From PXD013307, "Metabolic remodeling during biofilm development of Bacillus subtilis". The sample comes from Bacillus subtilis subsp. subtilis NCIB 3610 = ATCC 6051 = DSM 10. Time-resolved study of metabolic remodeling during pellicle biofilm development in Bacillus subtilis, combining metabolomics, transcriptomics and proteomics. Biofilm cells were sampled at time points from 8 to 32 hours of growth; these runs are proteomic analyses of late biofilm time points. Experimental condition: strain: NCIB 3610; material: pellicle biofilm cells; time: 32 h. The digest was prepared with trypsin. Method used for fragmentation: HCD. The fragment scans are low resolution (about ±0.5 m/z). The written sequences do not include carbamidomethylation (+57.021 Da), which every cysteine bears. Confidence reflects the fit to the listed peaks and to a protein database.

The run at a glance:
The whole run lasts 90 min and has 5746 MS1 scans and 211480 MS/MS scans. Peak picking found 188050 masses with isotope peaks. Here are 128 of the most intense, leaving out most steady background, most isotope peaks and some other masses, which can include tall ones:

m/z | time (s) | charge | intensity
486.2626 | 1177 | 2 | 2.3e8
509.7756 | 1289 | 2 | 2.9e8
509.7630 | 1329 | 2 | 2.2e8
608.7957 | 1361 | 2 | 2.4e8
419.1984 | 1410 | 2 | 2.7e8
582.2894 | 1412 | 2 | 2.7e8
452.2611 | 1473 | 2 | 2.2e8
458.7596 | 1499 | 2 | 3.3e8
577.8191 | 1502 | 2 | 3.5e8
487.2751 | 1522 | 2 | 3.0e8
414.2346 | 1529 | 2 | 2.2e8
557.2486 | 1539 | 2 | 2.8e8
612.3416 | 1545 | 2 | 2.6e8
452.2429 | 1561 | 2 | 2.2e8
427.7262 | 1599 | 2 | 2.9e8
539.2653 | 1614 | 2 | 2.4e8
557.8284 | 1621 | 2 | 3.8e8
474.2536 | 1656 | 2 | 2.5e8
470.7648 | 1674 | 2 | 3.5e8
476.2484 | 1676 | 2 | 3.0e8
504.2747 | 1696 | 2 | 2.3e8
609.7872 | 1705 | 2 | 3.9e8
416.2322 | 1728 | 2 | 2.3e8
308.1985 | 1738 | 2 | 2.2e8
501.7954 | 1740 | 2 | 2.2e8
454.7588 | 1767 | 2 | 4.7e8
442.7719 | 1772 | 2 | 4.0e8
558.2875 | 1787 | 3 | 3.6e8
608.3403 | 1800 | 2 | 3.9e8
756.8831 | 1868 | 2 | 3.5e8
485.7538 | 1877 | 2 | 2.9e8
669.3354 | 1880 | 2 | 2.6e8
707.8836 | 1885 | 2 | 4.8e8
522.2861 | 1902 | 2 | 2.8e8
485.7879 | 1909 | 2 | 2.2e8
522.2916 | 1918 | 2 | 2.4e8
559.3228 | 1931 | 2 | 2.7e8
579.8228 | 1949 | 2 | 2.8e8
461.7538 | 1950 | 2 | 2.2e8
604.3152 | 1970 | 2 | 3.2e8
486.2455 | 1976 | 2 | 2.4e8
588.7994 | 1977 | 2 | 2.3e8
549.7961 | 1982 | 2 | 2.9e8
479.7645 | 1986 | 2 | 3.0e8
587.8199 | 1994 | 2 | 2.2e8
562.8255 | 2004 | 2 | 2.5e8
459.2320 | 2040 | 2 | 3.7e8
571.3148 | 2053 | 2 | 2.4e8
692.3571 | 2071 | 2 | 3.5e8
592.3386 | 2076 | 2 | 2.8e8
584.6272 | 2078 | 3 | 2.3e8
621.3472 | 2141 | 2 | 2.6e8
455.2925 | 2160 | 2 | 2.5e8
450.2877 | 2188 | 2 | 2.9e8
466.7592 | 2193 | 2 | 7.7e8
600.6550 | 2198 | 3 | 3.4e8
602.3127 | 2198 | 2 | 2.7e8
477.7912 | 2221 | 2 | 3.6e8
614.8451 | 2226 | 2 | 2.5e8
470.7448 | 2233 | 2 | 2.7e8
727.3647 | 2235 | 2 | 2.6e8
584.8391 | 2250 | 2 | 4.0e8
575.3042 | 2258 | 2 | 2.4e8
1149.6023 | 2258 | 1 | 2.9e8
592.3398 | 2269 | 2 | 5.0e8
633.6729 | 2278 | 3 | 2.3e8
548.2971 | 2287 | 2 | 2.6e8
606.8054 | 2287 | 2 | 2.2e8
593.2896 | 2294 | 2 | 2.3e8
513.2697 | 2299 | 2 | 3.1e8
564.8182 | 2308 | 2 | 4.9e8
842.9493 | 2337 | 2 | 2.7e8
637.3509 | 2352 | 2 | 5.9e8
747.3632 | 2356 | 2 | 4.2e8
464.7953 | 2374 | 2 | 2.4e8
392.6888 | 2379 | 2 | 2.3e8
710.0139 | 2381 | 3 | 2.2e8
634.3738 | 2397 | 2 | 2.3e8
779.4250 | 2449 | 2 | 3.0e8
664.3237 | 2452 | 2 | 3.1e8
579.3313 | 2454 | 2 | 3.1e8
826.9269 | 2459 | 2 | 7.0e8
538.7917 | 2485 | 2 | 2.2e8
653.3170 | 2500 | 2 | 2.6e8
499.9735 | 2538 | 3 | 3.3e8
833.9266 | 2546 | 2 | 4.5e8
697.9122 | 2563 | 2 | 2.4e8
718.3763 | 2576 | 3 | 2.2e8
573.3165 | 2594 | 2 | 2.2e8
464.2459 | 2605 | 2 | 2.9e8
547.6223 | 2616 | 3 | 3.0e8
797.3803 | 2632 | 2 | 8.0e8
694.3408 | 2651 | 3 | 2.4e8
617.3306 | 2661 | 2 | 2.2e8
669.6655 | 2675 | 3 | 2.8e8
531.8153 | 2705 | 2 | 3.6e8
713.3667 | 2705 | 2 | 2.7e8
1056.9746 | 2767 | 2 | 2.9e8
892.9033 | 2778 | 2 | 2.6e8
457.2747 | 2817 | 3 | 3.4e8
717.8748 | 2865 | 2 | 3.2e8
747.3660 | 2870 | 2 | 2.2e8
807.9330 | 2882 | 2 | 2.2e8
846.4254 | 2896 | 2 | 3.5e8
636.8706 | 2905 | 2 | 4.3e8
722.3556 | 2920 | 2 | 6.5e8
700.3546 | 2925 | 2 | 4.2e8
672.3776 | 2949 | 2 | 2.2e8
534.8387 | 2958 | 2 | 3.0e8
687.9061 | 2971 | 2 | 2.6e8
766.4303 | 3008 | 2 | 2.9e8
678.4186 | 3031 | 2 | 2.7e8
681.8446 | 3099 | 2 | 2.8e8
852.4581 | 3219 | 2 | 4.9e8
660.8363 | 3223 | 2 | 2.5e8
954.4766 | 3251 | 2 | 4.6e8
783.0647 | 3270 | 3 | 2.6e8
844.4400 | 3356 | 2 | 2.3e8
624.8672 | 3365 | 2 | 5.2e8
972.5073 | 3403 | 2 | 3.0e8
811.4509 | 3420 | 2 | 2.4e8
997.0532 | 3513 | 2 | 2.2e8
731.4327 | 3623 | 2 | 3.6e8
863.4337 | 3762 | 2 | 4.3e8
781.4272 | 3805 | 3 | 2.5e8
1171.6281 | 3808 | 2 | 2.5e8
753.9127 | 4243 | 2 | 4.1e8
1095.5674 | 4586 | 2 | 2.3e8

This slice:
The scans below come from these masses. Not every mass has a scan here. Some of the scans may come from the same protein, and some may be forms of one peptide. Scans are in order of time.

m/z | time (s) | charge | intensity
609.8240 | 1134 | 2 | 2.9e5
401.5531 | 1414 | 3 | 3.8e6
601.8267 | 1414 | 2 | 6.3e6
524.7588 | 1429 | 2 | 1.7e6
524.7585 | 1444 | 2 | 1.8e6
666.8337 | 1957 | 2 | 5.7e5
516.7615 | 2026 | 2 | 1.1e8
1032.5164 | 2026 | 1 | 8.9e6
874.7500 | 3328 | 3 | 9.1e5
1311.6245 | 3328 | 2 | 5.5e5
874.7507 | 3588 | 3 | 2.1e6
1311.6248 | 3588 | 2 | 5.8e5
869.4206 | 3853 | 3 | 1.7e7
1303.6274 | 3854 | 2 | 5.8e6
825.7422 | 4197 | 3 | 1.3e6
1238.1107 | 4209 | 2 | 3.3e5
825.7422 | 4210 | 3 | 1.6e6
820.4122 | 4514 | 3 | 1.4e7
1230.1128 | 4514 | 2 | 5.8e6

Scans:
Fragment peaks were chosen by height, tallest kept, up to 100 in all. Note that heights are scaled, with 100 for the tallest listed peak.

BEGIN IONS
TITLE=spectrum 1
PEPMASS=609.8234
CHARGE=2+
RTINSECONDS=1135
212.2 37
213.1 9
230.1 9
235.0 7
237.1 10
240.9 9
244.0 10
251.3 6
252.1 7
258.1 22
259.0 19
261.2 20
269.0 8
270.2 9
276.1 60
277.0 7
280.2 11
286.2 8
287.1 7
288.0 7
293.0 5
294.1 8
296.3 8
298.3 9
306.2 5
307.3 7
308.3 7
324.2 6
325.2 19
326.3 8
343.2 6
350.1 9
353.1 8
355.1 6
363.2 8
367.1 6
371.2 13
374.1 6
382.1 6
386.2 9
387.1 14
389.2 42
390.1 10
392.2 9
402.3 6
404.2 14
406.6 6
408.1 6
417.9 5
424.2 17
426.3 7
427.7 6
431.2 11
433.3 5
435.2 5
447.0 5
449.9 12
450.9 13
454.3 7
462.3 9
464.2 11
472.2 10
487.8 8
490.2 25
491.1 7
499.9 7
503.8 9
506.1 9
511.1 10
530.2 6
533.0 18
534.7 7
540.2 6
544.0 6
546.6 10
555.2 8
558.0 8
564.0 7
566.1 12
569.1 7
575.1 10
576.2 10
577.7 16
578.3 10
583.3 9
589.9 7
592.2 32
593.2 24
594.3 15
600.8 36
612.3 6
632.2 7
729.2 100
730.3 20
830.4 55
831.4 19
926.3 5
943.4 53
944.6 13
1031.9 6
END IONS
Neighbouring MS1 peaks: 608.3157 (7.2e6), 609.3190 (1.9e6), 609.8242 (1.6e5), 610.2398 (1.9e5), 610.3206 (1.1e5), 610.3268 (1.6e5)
Call: M[Oxidation]KLTPVEQEK
Probability: 99%
From: Urease subunit gamma (ureA, P75030)
Ion assignments:
404.2,y3
729.2,y6
830.4,y7
943.4,y8
389.2,b3
490.2,b4
386.2,y3-H2O
387.1,y3-NH3
371.2,b3-H2O
258.1,b2-H2O or y2-H2O
276.1,y2 or b2
472.2,b4-H2O or y8++
600.8,precursor-H2O++
390.1,b3 M+1
491.1,b4 M+1
730.3,y6 M+1
831.4,y7 M+1
944.6,y8 M+1

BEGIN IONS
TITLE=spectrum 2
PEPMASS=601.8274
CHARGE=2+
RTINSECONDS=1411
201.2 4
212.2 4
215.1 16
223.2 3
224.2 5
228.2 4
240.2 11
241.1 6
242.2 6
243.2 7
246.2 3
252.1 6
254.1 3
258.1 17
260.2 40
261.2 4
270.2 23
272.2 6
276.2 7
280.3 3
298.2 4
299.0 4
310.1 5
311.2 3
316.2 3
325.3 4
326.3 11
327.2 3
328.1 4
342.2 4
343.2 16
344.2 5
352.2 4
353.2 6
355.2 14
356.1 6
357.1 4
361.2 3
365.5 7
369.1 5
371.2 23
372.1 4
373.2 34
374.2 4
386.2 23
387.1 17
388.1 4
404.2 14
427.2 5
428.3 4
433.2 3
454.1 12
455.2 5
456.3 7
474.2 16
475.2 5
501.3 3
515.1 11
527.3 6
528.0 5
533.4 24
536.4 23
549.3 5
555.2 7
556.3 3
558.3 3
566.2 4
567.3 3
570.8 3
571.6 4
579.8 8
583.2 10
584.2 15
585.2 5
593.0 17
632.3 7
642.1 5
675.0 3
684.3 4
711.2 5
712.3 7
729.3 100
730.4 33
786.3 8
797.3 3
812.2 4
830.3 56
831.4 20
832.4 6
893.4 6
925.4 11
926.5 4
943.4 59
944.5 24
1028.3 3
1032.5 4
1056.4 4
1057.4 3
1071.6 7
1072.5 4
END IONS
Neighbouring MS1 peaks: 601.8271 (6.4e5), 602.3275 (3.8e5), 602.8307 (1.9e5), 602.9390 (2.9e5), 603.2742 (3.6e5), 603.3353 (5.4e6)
Relative to scan 1, the neutral mass is about 15.99 Da lighter. Recurring here: that scan's y3, y6, y7 and y8. Moved by the same mass: that scan's b3 to 373.2, b4 to 474.2.
Call: MKLTPVEQEK
Probability: 99%
From: Urease subunit gamma (ureA, P75030)
Ion assignments:
276.2,y2
404.2,y3
533.4,y4
632.3,y5
729.3,y6
830.3,y7
943.4,y8
1071.6,y9
536.4,y9++
260.2,b2
373.2,b3
474.2,b4
1056.4,b9
258.1,y2-H2O
386.2,y3-H2O
515.1,y4-H2O
712.3,y6-NH3
925.4,y8-H2O
243.2,b2-NH3
355.2,b3-H2O
456.3,b4-H2O
593.0,precursor-H2O++
374.2,b3 M+1
475.2,b4 M+1
730.4,y6 M+1
831.4,y7 M+1
944.5,y8 M+1
1072.5,y9 M+1

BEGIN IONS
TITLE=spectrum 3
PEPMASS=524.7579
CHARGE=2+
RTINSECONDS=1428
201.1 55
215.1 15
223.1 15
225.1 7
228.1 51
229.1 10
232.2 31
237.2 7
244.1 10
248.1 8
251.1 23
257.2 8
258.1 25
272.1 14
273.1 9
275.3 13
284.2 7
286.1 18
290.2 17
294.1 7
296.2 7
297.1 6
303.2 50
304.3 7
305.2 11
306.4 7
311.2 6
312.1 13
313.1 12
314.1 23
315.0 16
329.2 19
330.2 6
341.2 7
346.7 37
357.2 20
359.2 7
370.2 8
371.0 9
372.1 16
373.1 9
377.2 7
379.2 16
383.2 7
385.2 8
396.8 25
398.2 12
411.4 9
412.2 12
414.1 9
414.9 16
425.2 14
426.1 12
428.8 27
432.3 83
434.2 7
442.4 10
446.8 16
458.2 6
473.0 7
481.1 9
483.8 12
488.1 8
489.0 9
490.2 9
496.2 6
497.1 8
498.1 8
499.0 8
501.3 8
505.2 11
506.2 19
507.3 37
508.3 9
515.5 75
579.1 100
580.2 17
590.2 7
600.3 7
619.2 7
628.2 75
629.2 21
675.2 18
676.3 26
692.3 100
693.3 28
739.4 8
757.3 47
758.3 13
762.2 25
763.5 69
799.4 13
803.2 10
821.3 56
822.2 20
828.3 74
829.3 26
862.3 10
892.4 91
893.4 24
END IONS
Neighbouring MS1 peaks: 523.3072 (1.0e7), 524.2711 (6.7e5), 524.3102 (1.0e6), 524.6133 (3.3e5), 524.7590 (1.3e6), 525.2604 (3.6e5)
Call: GVAELM[Oxidation]EAGR
Probability: 99%
From: Urease subunit gamma (ureA, P75030)
Ion assignments:
232.2,y2
303.2,y3
432.3,y4
579.1,y5
692.3,y6
346.7,y6++
821.3,y7
411.4,y7++
892.4,y8
446.8,y8++
496.2,y9++
228.1,b3
357.2,b4
215.1,y2-NH3
286.1,y3-NH3
799.4,b8-H2O
329.2,a4
515.5,precursor-H2O++
580.2,y5 M+1
693.3,y6 M+1
822.2,y7 M+1
893.4,y8 M+1

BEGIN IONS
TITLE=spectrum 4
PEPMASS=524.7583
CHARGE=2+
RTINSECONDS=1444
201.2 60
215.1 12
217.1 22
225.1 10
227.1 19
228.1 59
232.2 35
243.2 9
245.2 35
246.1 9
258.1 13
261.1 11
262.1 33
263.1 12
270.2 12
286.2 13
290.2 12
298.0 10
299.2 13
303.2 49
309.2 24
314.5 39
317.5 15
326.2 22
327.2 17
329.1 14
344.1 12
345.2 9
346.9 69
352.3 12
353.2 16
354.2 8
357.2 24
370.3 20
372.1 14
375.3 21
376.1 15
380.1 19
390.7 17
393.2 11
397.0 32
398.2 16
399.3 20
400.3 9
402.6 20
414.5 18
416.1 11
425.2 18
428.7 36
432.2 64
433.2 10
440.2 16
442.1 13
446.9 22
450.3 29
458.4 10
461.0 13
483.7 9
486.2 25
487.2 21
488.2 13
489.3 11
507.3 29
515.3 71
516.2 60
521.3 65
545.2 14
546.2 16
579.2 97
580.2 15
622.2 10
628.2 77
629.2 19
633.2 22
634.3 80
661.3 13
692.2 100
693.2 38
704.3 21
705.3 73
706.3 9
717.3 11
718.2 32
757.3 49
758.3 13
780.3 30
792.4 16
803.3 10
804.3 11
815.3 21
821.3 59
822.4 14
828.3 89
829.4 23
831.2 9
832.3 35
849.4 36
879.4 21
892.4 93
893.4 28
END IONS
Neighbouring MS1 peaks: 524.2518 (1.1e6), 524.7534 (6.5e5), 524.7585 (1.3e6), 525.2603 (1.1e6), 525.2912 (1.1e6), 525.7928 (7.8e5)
Same precursor as scan 3 and at about the same time. The peaks in common include scan 3's y3, y4, y5, y6, y6++, y7, y8 and y8++.
Call: GVAELM[Oxidation]EAGR
Probability: 99%
From: Urease subunit gamma (ureA, P75030)
Ion assignments:
232.2,y2
303.2,y3
432.2,y4
579.2,y5
692.2,y6
346.9,y6++
821.3,y7
892.4,y8
446.9,y8++
228.1,b3
357.2,b4
215.1,y2-NH3
286.2,y3-NH3
804.3,y7-NH3
433.2,y4 M+1
580.2,y5 M+1
693.2,y6 M+1
822.4,y7 M+1
893.4,y8 M+1

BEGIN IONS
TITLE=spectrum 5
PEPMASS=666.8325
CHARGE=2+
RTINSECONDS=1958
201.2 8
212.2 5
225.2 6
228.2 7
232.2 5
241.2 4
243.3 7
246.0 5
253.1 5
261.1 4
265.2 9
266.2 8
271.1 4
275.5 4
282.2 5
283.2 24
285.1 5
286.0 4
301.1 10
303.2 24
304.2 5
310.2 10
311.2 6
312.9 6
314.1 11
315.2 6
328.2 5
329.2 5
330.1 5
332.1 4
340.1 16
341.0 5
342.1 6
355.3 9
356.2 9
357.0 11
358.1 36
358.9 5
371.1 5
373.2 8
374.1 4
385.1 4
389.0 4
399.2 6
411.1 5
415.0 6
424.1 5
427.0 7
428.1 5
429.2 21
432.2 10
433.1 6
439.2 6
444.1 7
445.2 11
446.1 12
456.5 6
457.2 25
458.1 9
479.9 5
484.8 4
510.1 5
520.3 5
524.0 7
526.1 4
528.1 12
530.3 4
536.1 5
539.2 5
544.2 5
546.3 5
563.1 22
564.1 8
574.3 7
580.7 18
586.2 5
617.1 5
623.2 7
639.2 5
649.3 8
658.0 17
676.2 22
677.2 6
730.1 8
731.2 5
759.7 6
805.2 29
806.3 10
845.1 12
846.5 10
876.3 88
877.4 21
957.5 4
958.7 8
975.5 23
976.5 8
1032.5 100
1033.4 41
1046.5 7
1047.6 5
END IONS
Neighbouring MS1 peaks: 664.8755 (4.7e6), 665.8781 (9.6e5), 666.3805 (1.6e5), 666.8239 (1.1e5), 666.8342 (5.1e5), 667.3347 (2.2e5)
Against scan 4, this peptide measures about 284.15 Da heavier. Shared peaks include scan 4's y2, y3 and y4.
Call: DGKGVAELMEAGR
Probability: 99%
From: Urease subunit gamma (ureA, P75030)
Ion assignments:
232.2,y2
303.2,y3
432.2,y4
563.1,y5
676.2,y6
805.2,y7
876.3,y8
975.5,y9
1032.5,y10
580.7,y11++
301.1,b3
358.1,b4
457.2,b5
528.1,b6
285.1,y3-H2O
283.2,b3-H2O
340.1,b4-H2O
439.2,b5-H2O
510.1,b6-H2O
639.2,b7-H2O
429.2,a5
658.0,precursor-H2O++
458.1,b5 M+1
564.1,y5 M+1
677.2,y6 M+1
806.3,y7 M+1
877.4,y8 M+1
976.5,y9 M+1
1033.4,y10 M+1

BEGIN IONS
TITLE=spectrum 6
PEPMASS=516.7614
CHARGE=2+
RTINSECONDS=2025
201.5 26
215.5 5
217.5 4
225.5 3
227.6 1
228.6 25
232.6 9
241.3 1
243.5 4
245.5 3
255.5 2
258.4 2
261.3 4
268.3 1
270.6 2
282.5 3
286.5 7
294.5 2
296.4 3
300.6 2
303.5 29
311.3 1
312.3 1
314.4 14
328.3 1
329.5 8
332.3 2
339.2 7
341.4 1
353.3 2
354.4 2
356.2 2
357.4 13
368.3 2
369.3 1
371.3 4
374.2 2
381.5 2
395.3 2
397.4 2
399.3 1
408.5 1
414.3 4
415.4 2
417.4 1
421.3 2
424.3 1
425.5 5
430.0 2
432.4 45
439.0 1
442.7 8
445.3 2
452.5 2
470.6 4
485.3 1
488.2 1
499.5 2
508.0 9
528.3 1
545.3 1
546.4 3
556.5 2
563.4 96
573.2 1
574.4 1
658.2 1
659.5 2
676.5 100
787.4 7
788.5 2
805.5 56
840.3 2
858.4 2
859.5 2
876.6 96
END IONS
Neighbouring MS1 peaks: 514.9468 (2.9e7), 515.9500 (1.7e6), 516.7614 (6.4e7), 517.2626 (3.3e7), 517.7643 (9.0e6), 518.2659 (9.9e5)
Compared with scan 3, this peptide measures about 15.99 Da lighter. The peaks in common include that scan's b3, b4, y2, y3 and y4. Shifted by that mass: that scan's y5 to 563.4, y6 to 676.5, y7 to 805.5, y8 to 876.6.
Call: GVAELMEAGR
Probability: 99%
From: Urease subunit gamma (ureA, P75030)
Ion assignments:
232.6,y2
303.5,y3
432.4,y4
563.4,y5
282.5,y5++
676.5,y6
805.5,y7
876.6,y8
228.6,b3
357.4,b4
470.6,b5
286.5,y3-NH3
414.3,y4-H2O
546.4,y5-NH3
329.5,a4
508.0,precursor-H2O++

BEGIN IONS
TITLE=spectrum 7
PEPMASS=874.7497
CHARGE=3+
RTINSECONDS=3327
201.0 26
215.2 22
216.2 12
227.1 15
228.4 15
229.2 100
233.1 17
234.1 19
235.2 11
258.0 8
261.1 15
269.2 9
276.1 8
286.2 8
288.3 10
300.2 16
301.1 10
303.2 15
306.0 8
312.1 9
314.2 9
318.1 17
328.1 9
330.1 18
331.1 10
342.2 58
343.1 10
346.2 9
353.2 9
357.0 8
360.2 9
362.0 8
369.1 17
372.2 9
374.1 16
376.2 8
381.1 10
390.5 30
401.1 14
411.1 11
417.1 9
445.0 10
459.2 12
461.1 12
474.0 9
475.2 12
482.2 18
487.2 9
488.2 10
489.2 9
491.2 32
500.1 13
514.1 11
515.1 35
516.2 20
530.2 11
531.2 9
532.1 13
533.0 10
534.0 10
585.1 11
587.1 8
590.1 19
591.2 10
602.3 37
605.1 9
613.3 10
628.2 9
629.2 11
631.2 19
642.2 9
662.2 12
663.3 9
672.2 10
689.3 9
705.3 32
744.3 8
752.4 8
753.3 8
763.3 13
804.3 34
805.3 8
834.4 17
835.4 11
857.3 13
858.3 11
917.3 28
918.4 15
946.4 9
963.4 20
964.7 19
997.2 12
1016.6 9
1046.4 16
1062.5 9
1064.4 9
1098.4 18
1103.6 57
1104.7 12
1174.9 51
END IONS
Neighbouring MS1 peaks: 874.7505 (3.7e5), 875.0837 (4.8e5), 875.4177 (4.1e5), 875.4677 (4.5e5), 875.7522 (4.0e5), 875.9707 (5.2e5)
Call: DVMEGVPEM[Oxidation]LDSIQVEATFPDGVK
Probability: 98%
From: Urease subunit gamma (ureA, P75030)
Ion assignments:
303.2,y3
515.1,y5
662.2,y6
763.3,y7
834.4,y8
963.4,y9
1062.5,y10
215.2,b2
346.2,b3
475.2,b4
532.1,b5
631.2,b6
857.3,b8
328.1,b3-H2O
514.1,b5-H2O
318.1,a3
835.4,y8 M+1

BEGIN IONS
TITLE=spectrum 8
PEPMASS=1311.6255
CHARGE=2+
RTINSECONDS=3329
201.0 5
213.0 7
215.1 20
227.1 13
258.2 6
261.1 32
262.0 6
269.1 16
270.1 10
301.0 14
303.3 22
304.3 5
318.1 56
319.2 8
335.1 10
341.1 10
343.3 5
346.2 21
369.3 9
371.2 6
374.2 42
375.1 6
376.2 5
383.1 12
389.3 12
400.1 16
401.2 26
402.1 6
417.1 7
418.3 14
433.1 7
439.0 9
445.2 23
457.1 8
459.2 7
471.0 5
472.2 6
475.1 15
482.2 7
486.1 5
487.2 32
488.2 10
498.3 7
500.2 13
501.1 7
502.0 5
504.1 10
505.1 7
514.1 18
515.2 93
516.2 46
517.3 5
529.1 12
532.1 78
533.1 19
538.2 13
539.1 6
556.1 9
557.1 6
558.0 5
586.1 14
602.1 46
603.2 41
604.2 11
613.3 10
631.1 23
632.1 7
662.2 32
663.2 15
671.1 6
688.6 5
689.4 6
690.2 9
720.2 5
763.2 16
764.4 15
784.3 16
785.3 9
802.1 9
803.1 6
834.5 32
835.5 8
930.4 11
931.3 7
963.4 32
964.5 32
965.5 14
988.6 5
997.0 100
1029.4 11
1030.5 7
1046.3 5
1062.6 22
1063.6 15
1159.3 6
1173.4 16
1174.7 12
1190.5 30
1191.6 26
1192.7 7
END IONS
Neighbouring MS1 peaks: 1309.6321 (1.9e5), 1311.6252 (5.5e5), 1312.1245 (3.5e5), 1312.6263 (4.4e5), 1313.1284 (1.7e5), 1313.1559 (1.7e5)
Same neutral mass as scan 7, at another charge and at about the same time. The peaks in common include scan 7's b6, y3, y5, y6, y7, y8, y9 and y10.
Call: DVMEGVPEM[Oxidation]LDSIQVEATFPDGVK
Probability: 99%
From: Urease subunit gamma (ureA, P75030)
Ion assignments:
303.3,y3
418.3,y4
515.2,y5
662.2,y6
763.2,y7
834.5,y8
963.4,y9
1062.6,y10
1190.5,y11
997.0,y18++
215.1,b2
346.2,b3
475.1,b4
532.1,b5
631.1,b6
400.1,y4-H2O
401.2,y4-NH3
498.3,y5-NH3
457.1,b4-H2O
514.1,b5-H2O
318.1,a3
504.1,a5
402.1,y4-NH3 M+1
533.1,b5 M+1
632.1,b6 M+1
663.2,y6 M+1
835.5,y8 M+1
1063.6,y10 M+1
1191.6,y11 M+1

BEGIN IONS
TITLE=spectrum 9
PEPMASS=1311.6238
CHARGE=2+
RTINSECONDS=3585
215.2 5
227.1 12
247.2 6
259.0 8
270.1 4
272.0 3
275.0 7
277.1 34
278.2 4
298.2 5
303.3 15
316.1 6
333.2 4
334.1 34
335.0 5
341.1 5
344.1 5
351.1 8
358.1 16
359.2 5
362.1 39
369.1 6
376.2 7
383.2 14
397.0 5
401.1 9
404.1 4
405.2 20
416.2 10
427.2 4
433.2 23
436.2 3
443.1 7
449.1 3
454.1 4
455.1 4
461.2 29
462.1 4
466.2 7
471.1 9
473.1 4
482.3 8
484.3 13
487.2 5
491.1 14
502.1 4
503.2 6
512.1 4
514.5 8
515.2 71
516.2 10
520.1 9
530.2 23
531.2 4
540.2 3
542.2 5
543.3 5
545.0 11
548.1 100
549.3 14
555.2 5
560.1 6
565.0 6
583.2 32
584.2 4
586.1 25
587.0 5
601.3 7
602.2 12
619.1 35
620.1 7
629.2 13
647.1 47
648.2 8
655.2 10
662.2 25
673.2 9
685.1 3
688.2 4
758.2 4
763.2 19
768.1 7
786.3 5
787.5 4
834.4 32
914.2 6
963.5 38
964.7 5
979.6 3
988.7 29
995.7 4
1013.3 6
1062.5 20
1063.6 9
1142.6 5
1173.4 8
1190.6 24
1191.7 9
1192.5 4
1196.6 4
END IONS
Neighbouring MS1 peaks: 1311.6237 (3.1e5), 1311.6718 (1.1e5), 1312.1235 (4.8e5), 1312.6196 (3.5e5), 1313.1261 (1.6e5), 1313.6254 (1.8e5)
The same precursor as scan 8, but 4 min later. A modification may sit on another residue here, which would move the fragments between the two sites. Shared peaks include scan 8's y3, y5, y6, y7, y8, y9, y10 and y11.
Call: DVM[Oxidation]EGVPEMLDSIQVEATFPDGVK
Probability: 99%
From: Urease subunit gamma (ureA, P75030)
Ion assignments:
303.3,y3
515.2,y5
662.2,y6
763.2,y7
834.4,y8
963.5,y9
1062.5,y10
1190.6,y11
988.7,y18++
215.2,b2
362.1,b3
491.1,b4
548.1,b5
647.1,b6
401.1,y4-NH3
344.1,b3-H2O
473.1,b4-H2O
530.2,b5-H2O
629.2,b6-H2O
334.1,a3
520.1,a5
619.1,a6
516.2,y5 M+1
531.2,b5-H2O M+1
549.3,b5 M+1
648.2,b6 M+1
964.7,y9 M+1
1063.6,y10 M+1
1191.7,y11 M+1

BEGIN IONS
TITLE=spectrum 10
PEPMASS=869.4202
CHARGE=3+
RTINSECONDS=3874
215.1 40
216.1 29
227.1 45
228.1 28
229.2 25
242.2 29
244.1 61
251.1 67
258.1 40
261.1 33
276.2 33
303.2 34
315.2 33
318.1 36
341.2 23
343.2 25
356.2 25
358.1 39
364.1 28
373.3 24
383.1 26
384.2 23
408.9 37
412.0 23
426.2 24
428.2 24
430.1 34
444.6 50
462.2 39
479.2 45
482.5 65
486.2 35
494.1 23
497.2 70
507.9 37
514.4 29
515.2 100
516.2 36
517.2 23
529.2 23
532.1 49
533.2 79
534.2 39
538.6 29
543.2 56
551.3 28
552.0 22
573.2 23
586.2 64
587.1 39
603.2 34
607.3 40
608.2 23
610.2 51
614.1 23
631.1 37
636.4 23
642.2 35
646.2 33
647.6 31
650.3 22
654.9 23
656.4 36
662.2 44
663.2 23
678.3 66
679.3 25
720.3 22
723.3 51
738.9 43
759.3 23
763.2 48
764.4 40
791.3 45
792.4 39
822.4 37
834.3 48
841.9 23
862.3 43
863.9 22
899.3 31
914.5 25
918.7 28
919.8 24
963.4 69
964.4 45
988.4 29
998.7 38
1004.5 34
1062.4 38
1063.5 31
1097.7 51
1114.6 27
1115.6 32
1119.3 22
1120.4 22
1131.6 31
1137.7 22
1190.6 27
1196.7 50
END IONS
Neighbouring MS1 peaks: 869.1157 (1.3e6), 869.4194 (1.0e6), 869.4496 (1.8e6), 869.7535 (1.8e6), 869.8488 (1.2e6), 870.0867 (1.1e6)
Relative to scan 7, this peptide measures about 15.99 Da lighter. Shared peaks include scan 7's b6, y3, y5, y6, y7, y8, y9 and y10.
Call: DVMEGVPEMLDSIQVEATFPDGVK
Probability: 99%
From: Urease subunit gamma (ureA, P75030)
Ion assignments:
303.2,y3
515.2,y5
662.2,y6
763.2,y7
834.3,y8
963.4,y9
1062.4,y10
1190.6,y11
1196.7,y22++
215.1,b2
532.1,b5
631.1,b6
822.4,b15++
318.1,a3
988.4,y18++ or b9
516.2,y5 M+1
663.2,y6 M+1
964.4,y9 M+1
1063.5,y10 M+1

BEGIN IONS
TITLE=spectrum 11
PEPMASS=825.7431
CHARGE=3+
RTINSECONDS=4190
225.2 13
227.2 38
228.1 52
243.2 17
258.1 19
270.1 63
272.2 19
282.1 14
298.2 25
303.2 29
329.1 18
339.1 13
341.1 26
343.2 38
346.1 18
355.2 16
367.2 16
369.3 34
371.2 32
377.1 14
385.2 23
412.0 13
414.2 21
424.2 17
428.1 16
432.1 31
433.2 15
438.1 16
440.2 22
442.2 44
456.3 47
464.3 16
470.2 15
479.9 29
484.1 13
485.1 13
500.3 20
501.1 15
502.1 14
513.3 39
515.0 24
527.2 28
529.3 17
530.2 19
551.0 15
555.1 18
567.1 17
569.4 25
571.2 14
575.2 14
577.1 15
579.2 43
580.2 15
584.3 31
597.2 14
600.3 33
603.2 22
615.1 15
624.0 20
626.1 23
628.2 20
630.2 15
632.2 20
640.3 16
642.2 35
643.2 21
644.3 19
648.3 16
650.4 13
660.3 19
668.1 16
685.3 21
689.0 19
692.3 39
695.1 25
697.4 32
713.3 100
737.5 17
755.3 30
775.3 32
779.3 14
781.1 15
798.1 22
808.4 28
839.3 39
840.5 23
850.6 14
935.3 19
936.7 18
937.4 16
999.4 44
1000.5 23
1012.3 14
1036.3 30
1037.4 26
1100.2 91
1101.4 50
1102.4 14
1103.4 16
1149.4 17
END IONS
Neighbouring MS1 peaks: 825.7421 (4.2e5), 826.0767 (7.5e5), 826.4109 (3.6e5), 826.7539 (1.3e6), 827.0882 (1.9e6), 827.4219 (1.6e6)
Call: GVLLNYPEAAAYITCFIM[Oxidation]EGAR
Probability: 90%
From: Urease subunit gamma (ureA, P75030)
Ion assignments:
303.2,y3
432.1,y4
579.2,y5
692.3,y6
839.3,y7
999.4,y8
1100.2,y9
1103.4,y19++
270.1,b3
660.3,b6
228.1,y2-H2O
355.2,a4
580.2,y5 M+1
1000.5,y8 M+1

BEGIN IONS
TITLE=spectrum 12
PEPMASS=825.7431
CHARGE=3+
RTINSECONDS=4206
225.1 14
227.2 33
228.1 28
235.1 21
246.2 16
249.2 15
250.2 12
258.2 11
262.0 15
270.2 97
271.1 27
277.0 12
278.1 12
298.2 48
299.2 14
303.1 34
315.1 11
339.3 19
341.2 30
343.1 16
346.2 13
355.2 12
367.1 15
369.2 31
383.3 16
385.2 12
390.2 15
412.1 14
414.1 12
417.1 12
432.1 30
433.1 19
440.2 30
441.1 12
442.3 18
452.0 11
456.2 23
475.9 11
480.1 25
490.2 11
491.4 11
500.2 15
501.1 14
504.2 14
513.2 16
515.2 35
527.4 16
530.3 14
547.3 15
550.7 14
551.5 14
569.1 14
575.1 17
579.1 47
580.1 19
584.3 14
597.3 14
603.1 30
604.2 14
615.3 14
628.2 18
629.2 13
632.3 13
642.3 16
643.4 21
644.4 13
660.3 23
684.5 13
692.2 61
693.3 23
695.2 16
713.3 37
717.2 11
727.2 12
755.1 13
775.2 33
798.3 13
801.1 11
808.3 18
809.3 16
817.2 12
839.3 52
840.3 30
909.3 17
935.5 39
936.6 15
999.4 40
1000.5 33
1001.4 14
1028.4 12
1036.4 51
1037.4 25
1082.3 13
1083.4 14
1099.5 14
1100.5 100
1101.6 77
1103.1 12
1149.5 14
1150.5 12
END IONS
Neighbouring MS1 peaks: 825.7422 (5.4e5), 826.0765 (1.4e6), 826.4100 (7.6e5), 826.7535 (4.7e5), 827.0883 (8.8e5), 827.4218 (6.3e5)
Same precursor as scan 11 and at about the same time. Shared peaks include that scan's b6, y3, y4, y5, y6, y7, y8 and y9.
Call: GVLLNYPEAAAYITCFIM[Oxidation]EGAR
Probability: 99%
From: Urease subunit gamma (ureA, P75030)
Ion assignments:
246.2,y2
303.1,y3
432.1,y4
579.1,y5
692.2,y6
839.3,y7
999.4,y8
1100.5,y9
270.2,b3
383.3,b4
660.3,b6
1028.4,b10
1099.5,b11
414.1,y4-H2O
1083.4,y9-NH3
642.3,b6-H2O
550.7,y9++ or b11++
632.3,a6 or b12++
580.1,y5 M+1
693.3,y6 M+1
840.3,y7 M+1
1101.6,y9 M+1

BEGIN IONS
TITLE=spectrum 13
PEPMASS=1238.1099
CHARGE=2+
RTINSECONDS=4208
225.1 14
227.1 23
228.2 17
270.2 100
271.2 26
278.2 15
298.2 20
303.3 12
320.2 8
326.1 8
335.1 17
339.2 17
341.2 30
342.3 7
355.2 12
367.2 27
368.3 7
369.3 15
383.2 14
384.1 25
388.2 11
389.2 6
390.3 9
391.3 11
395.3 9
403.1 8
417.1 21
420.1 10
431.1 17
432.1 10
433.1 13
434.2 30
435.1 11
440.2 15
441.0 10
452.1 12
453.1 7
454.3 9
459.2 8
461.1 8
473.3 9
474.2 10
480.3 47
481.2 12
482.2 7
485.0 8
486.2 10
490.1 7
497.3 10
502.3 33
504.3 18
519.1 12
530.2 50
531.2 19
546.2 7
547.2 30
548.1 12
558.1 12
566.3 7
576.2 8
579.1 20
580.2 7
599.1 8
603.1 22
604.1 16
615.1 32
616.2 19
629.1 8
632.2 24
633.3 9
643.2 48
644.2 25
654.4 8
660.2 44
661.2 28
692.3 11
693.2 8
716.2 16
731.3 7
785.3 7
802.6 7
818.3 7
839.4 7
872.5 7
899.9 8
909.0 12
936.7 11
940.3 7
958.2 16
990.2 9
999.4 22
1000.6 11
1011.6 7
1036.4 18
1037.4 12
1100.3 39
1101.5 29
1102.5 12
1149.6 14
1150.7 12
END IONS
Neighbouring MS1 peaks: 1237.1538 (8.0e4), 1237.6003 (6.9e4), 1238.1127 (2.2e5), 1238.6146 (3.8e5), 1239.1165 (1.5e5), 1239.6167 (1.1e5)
The same neutral mass as scan 11, in a different charge state and at about the same time. Recurring here: that scan's b3, b6, y3, y5, y6, y7, y8 and y9.
Call: GVLLNYPEAAAYITCFIM[Oxidation]EGAR
Probability: 99%
From: Urease subunit gamma (ureA, P75030)
Ion assignments:
303.3,y3
579.1,y5
692.3,y6
839.4,y7
999.4,y8
1100.3,y9
270.2,b3
383.2,b4
497.3,b5
660.2,b6
480.3,b5-NH3
643.2,b6-NH3
940.3,b9-NH3
1011.6,b10-NH3
355.2,a4
632.2,a6
481.2,b5-NH3 M+1
580.2,y5 M+1
644.2,b6-NH3 M+1
1101.5,y9 M+1

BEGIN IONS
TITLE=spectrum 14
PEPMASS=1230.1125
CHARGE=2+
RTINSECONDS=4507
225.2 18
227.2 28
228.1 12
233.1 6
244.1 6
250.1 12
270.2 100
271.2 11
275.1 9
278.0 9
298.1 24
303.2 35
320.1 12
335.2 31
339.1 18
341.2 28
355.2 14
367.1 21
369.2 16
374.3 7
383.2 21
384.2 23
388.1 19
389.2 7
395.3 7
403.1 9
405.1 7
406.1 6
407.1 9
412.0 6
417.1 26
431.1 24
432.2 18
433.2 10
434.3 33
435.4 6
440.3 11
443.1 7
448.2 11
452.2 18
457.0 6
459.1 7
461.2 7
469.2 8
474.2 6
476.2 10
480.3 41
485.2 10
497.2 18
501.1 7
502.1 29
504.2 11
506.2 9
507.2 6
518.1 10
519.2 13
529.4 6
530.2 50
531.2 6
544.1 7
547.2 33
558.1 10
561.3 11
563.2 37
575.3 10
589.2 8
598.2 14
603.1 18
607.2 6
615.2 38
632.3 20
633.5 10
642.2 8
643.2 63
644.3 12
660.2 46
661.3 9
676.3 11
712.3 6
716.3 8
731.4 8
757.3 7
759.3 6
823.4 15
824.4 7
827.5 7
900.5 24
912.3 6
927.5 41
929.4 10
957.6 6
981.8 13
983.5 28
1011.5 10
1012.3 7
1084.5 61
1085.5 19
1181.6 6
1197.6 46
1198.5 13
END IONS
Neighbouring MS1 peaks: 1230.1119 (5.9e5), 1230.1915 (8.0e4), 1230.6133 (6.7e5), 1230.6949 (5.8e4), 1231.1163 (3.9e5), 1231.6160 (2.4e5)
Compared with scan 13, the neutral mass is about 15.99 Da lighter. Shared peaks include that scan's b3, b4, b5, b6 and y3. Moved by the same mass: that scan's y5 to 563.2, y6 to 676.3, y7 to 823.4, y8 to 983.5, y9 to 1084.5.
Call: GVLLNYPEAAAYITCFIMEGAR
Probability: 99%
From: Urease subunit gamma (ureA, P75030)
Ion assignments:
303.2,y3
563.2,y5
676.3,y6
823.4,y7
983.5,y8
1084.5,y9
1197.6,y10
716.3,y12++
900.5,y16++
270.2,b3
383.2,b4
497.2,b5
660.2,b6
757.3,b7
957.6,b9
480.3,b5-NH3
643.2,b6-NH3
1011.5,b10-NH3
355.2,a4
469.2,a5
632.3,a6
929.4,a9
644.3,b6-NH3 M+1
661.3,b6 M+1
824.4,y7 M+1
1085.5,y9 M+1
1198.5,y10 M+1

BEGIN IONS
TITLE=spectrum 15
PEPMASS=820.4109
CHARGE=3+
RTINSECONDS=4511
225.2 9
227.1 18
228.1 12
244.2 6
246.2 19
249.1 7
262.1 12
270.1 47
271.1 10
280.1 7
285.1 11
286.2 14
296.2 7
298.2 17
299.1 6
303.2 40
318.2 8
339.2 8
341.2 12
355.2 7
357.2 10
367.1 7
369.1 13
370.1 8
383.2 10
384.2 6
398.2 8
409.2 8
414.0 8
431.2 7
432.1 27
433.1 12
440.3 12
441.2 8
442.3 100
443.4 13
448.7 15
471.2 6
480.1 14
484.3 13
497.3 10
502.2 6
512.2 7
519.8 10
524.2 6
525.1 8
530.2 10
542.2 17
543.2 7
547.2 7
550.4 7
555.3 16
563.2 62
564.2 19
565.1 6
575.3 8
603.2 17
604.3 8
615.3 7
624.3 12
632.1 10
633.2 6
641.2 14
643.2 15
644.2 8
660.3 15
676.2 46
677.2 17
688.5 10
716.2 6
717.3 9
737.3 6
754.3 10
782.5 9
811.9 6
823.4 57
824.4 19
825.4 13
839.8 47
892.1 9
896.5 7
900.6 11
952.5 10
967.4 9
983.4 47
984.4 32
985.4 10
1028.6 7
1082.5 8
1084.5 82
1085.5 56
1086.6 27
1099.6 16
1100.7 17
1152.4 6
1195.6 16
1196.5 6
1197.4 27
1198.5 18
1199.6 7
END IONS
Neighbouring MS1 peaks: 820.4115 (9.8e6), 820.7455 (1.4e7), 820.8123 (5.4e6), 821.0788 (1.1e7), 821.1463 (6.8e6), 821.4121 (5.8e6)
Same neutral mass as scan 14, in a different charge state and at about the same time. Shared peaks include that scan's y5, y6, y7, y8, y9, y10, y12++ and y16++.
Call: GVLLNYPEAAAYITCFIMEGAR
Probability: 99%
From: Urease subunit gamma (ureA, P75030)
Ion assignments:
246.2,y2
303.2,y3
432.1,y4
563.2,y5
676.2,y6
823.4,y7
983.4,y8
1084.5,y9
1197.4,y10
716.2,y12++
900.6,y16++
270.1,b3
383.2,b4
497.3,b5
660.3,b6
1028.6,b10
1099.6,b11
550.4,b11++
632.1,b12++
688.5,b13++
285.1,y3-H2O
643.2,b6-NH3
355.2,a4
564.2,y5 M+1
644.2,b6-NH3 M+1
677.2,y6 M+1
824.4,y7 M+1
984.4,y8 M+1
1085.5,y9 M+1
1198.5,y10 M+1

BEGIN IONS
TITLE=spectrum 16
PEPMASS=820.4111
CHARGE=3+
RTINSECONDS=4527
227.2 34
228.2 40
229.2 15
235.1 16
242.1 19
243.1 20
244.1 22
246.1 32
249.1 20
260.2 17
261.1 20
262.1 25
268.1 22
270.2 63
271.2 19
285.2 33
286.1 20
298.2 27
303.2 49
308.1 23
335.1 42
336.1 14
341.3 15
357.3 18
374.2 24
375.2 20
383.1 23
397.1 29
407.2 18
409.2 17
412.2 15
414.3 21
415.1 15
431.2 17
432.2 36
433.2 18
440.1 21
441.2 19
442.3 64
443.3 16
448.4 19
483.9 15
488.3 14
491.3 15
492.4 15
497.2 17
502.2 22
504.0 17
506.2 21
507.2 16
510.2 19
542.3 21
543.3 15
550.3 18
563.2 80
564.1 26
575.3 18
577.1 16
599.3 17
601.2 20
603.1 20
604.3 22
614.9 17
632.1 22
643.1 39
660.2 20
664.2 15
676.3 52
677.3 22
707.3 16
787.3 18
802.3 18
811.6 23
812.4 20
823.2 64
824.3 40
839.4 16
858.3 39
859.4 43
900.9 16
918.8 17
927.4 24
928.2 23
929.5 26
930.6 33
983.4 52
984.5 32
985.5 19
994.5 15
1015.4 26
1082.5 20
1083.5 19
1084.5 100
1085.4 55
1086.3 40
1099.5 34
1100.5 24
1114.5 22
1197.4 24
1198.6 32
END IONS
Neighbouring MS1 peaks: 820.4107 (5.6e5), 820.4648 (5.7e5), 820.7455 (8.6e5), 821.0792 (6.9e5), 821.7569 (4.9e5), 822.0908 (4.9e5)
Same precursor as scan 15 and at about the same time. The peaks in common include that scan's y4, y5, y6, y7, y8, y9, y10 and y16++.
Call: GVLLNYPEAAAYITCFIMEGAR
Probability: 99%
From: Urease subunit gamma (ureA, P75030)
Ion assignments:
246.1,y2
303.2,y3
432.2,y4
563.2,y5
676.3,y6
823.2,y7
983.4,y8
1084.5,y9
1197.4,y10
787.3,y14++
900.9,y16++
270.2,b3
660.2,b6
1099.5,b11
550.3,b11++
285.2,y3-H2O
929.5,a9
564.1,y5 M+1
677.3,y6 M+1
824.3,y7 M+1
984.5,y8 M+1
1085.4,y9 M+1
1100.5,b11 M+1

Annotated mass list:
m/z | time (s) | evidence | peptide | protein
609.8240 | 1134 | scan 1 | M[Oxidation]KLTPVEQEK | ureA
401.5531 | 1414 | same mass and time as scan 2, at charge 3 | MKLTPVEQEK | ureA
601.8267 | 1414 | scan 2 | MKLTPVEQEK | ureA
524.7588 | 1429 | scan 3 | GVAELM[Oxidation]EAGR | ureA
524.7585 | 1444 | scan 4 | GVAELM[Oxidation]EAGR | ureA
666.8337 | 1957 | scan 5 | DGKGVAELMEAGR | ureA
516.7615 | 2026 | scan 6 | GVAELMEAGR | ureA
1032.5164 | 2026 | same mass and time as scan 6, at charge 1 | GVAELMEAGR | ureA
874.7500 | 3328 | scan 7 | DVMEGVPEM[Oxidation]LDSIQVEATFPDGVK | ureA
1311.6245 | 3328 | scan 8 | DVMEGVPEM[Oxidation]LDSIQVEATFPDGVK | ureA
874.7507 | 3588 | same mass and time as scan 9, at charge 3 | DVM[Oxidation]EGVPEMLDSIQVEATFPDGVK | ureA
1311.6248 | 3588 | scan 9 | DVM[Oxidation]EGVPEMLDSIQVEATFPDGVK | ureA
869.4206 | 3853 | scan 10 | DVMEGVPEMLDSIQVEATFPDGVK | ureA
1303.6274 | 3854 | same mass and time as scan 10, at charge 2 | DVMEGVPEMLDSIQVEATFPDGVK | ureA
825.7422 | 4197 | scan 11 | GVLLNYPEAAAYITCFIM[Oxidation]EGAR | ureA
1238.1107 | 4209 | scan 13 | GVLLNYPEAAAYITCFIM[Oxidation]EGAR | ureA
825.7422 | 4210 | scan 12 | GVLLNYPEAAAYITCFIM[Oxidation]EGAR | ureA
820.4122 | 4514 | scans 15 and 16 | GVLLNYPEAAAYITCFIMEGAR | ureA
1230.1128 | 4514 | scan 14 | GVLLNYPEAAAYITCFIMEGAR | ureA

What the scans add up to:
- Scans 1, 2, 3, 4, 5, 6, 7, 8, 9, 10, 11, 12, 13, 14, 15 and 16: 5 peptides of Urease subunit gamma (ureA, P75030). These scans cover residues 1-10, 27-61 and 68-91 of its 105 residues.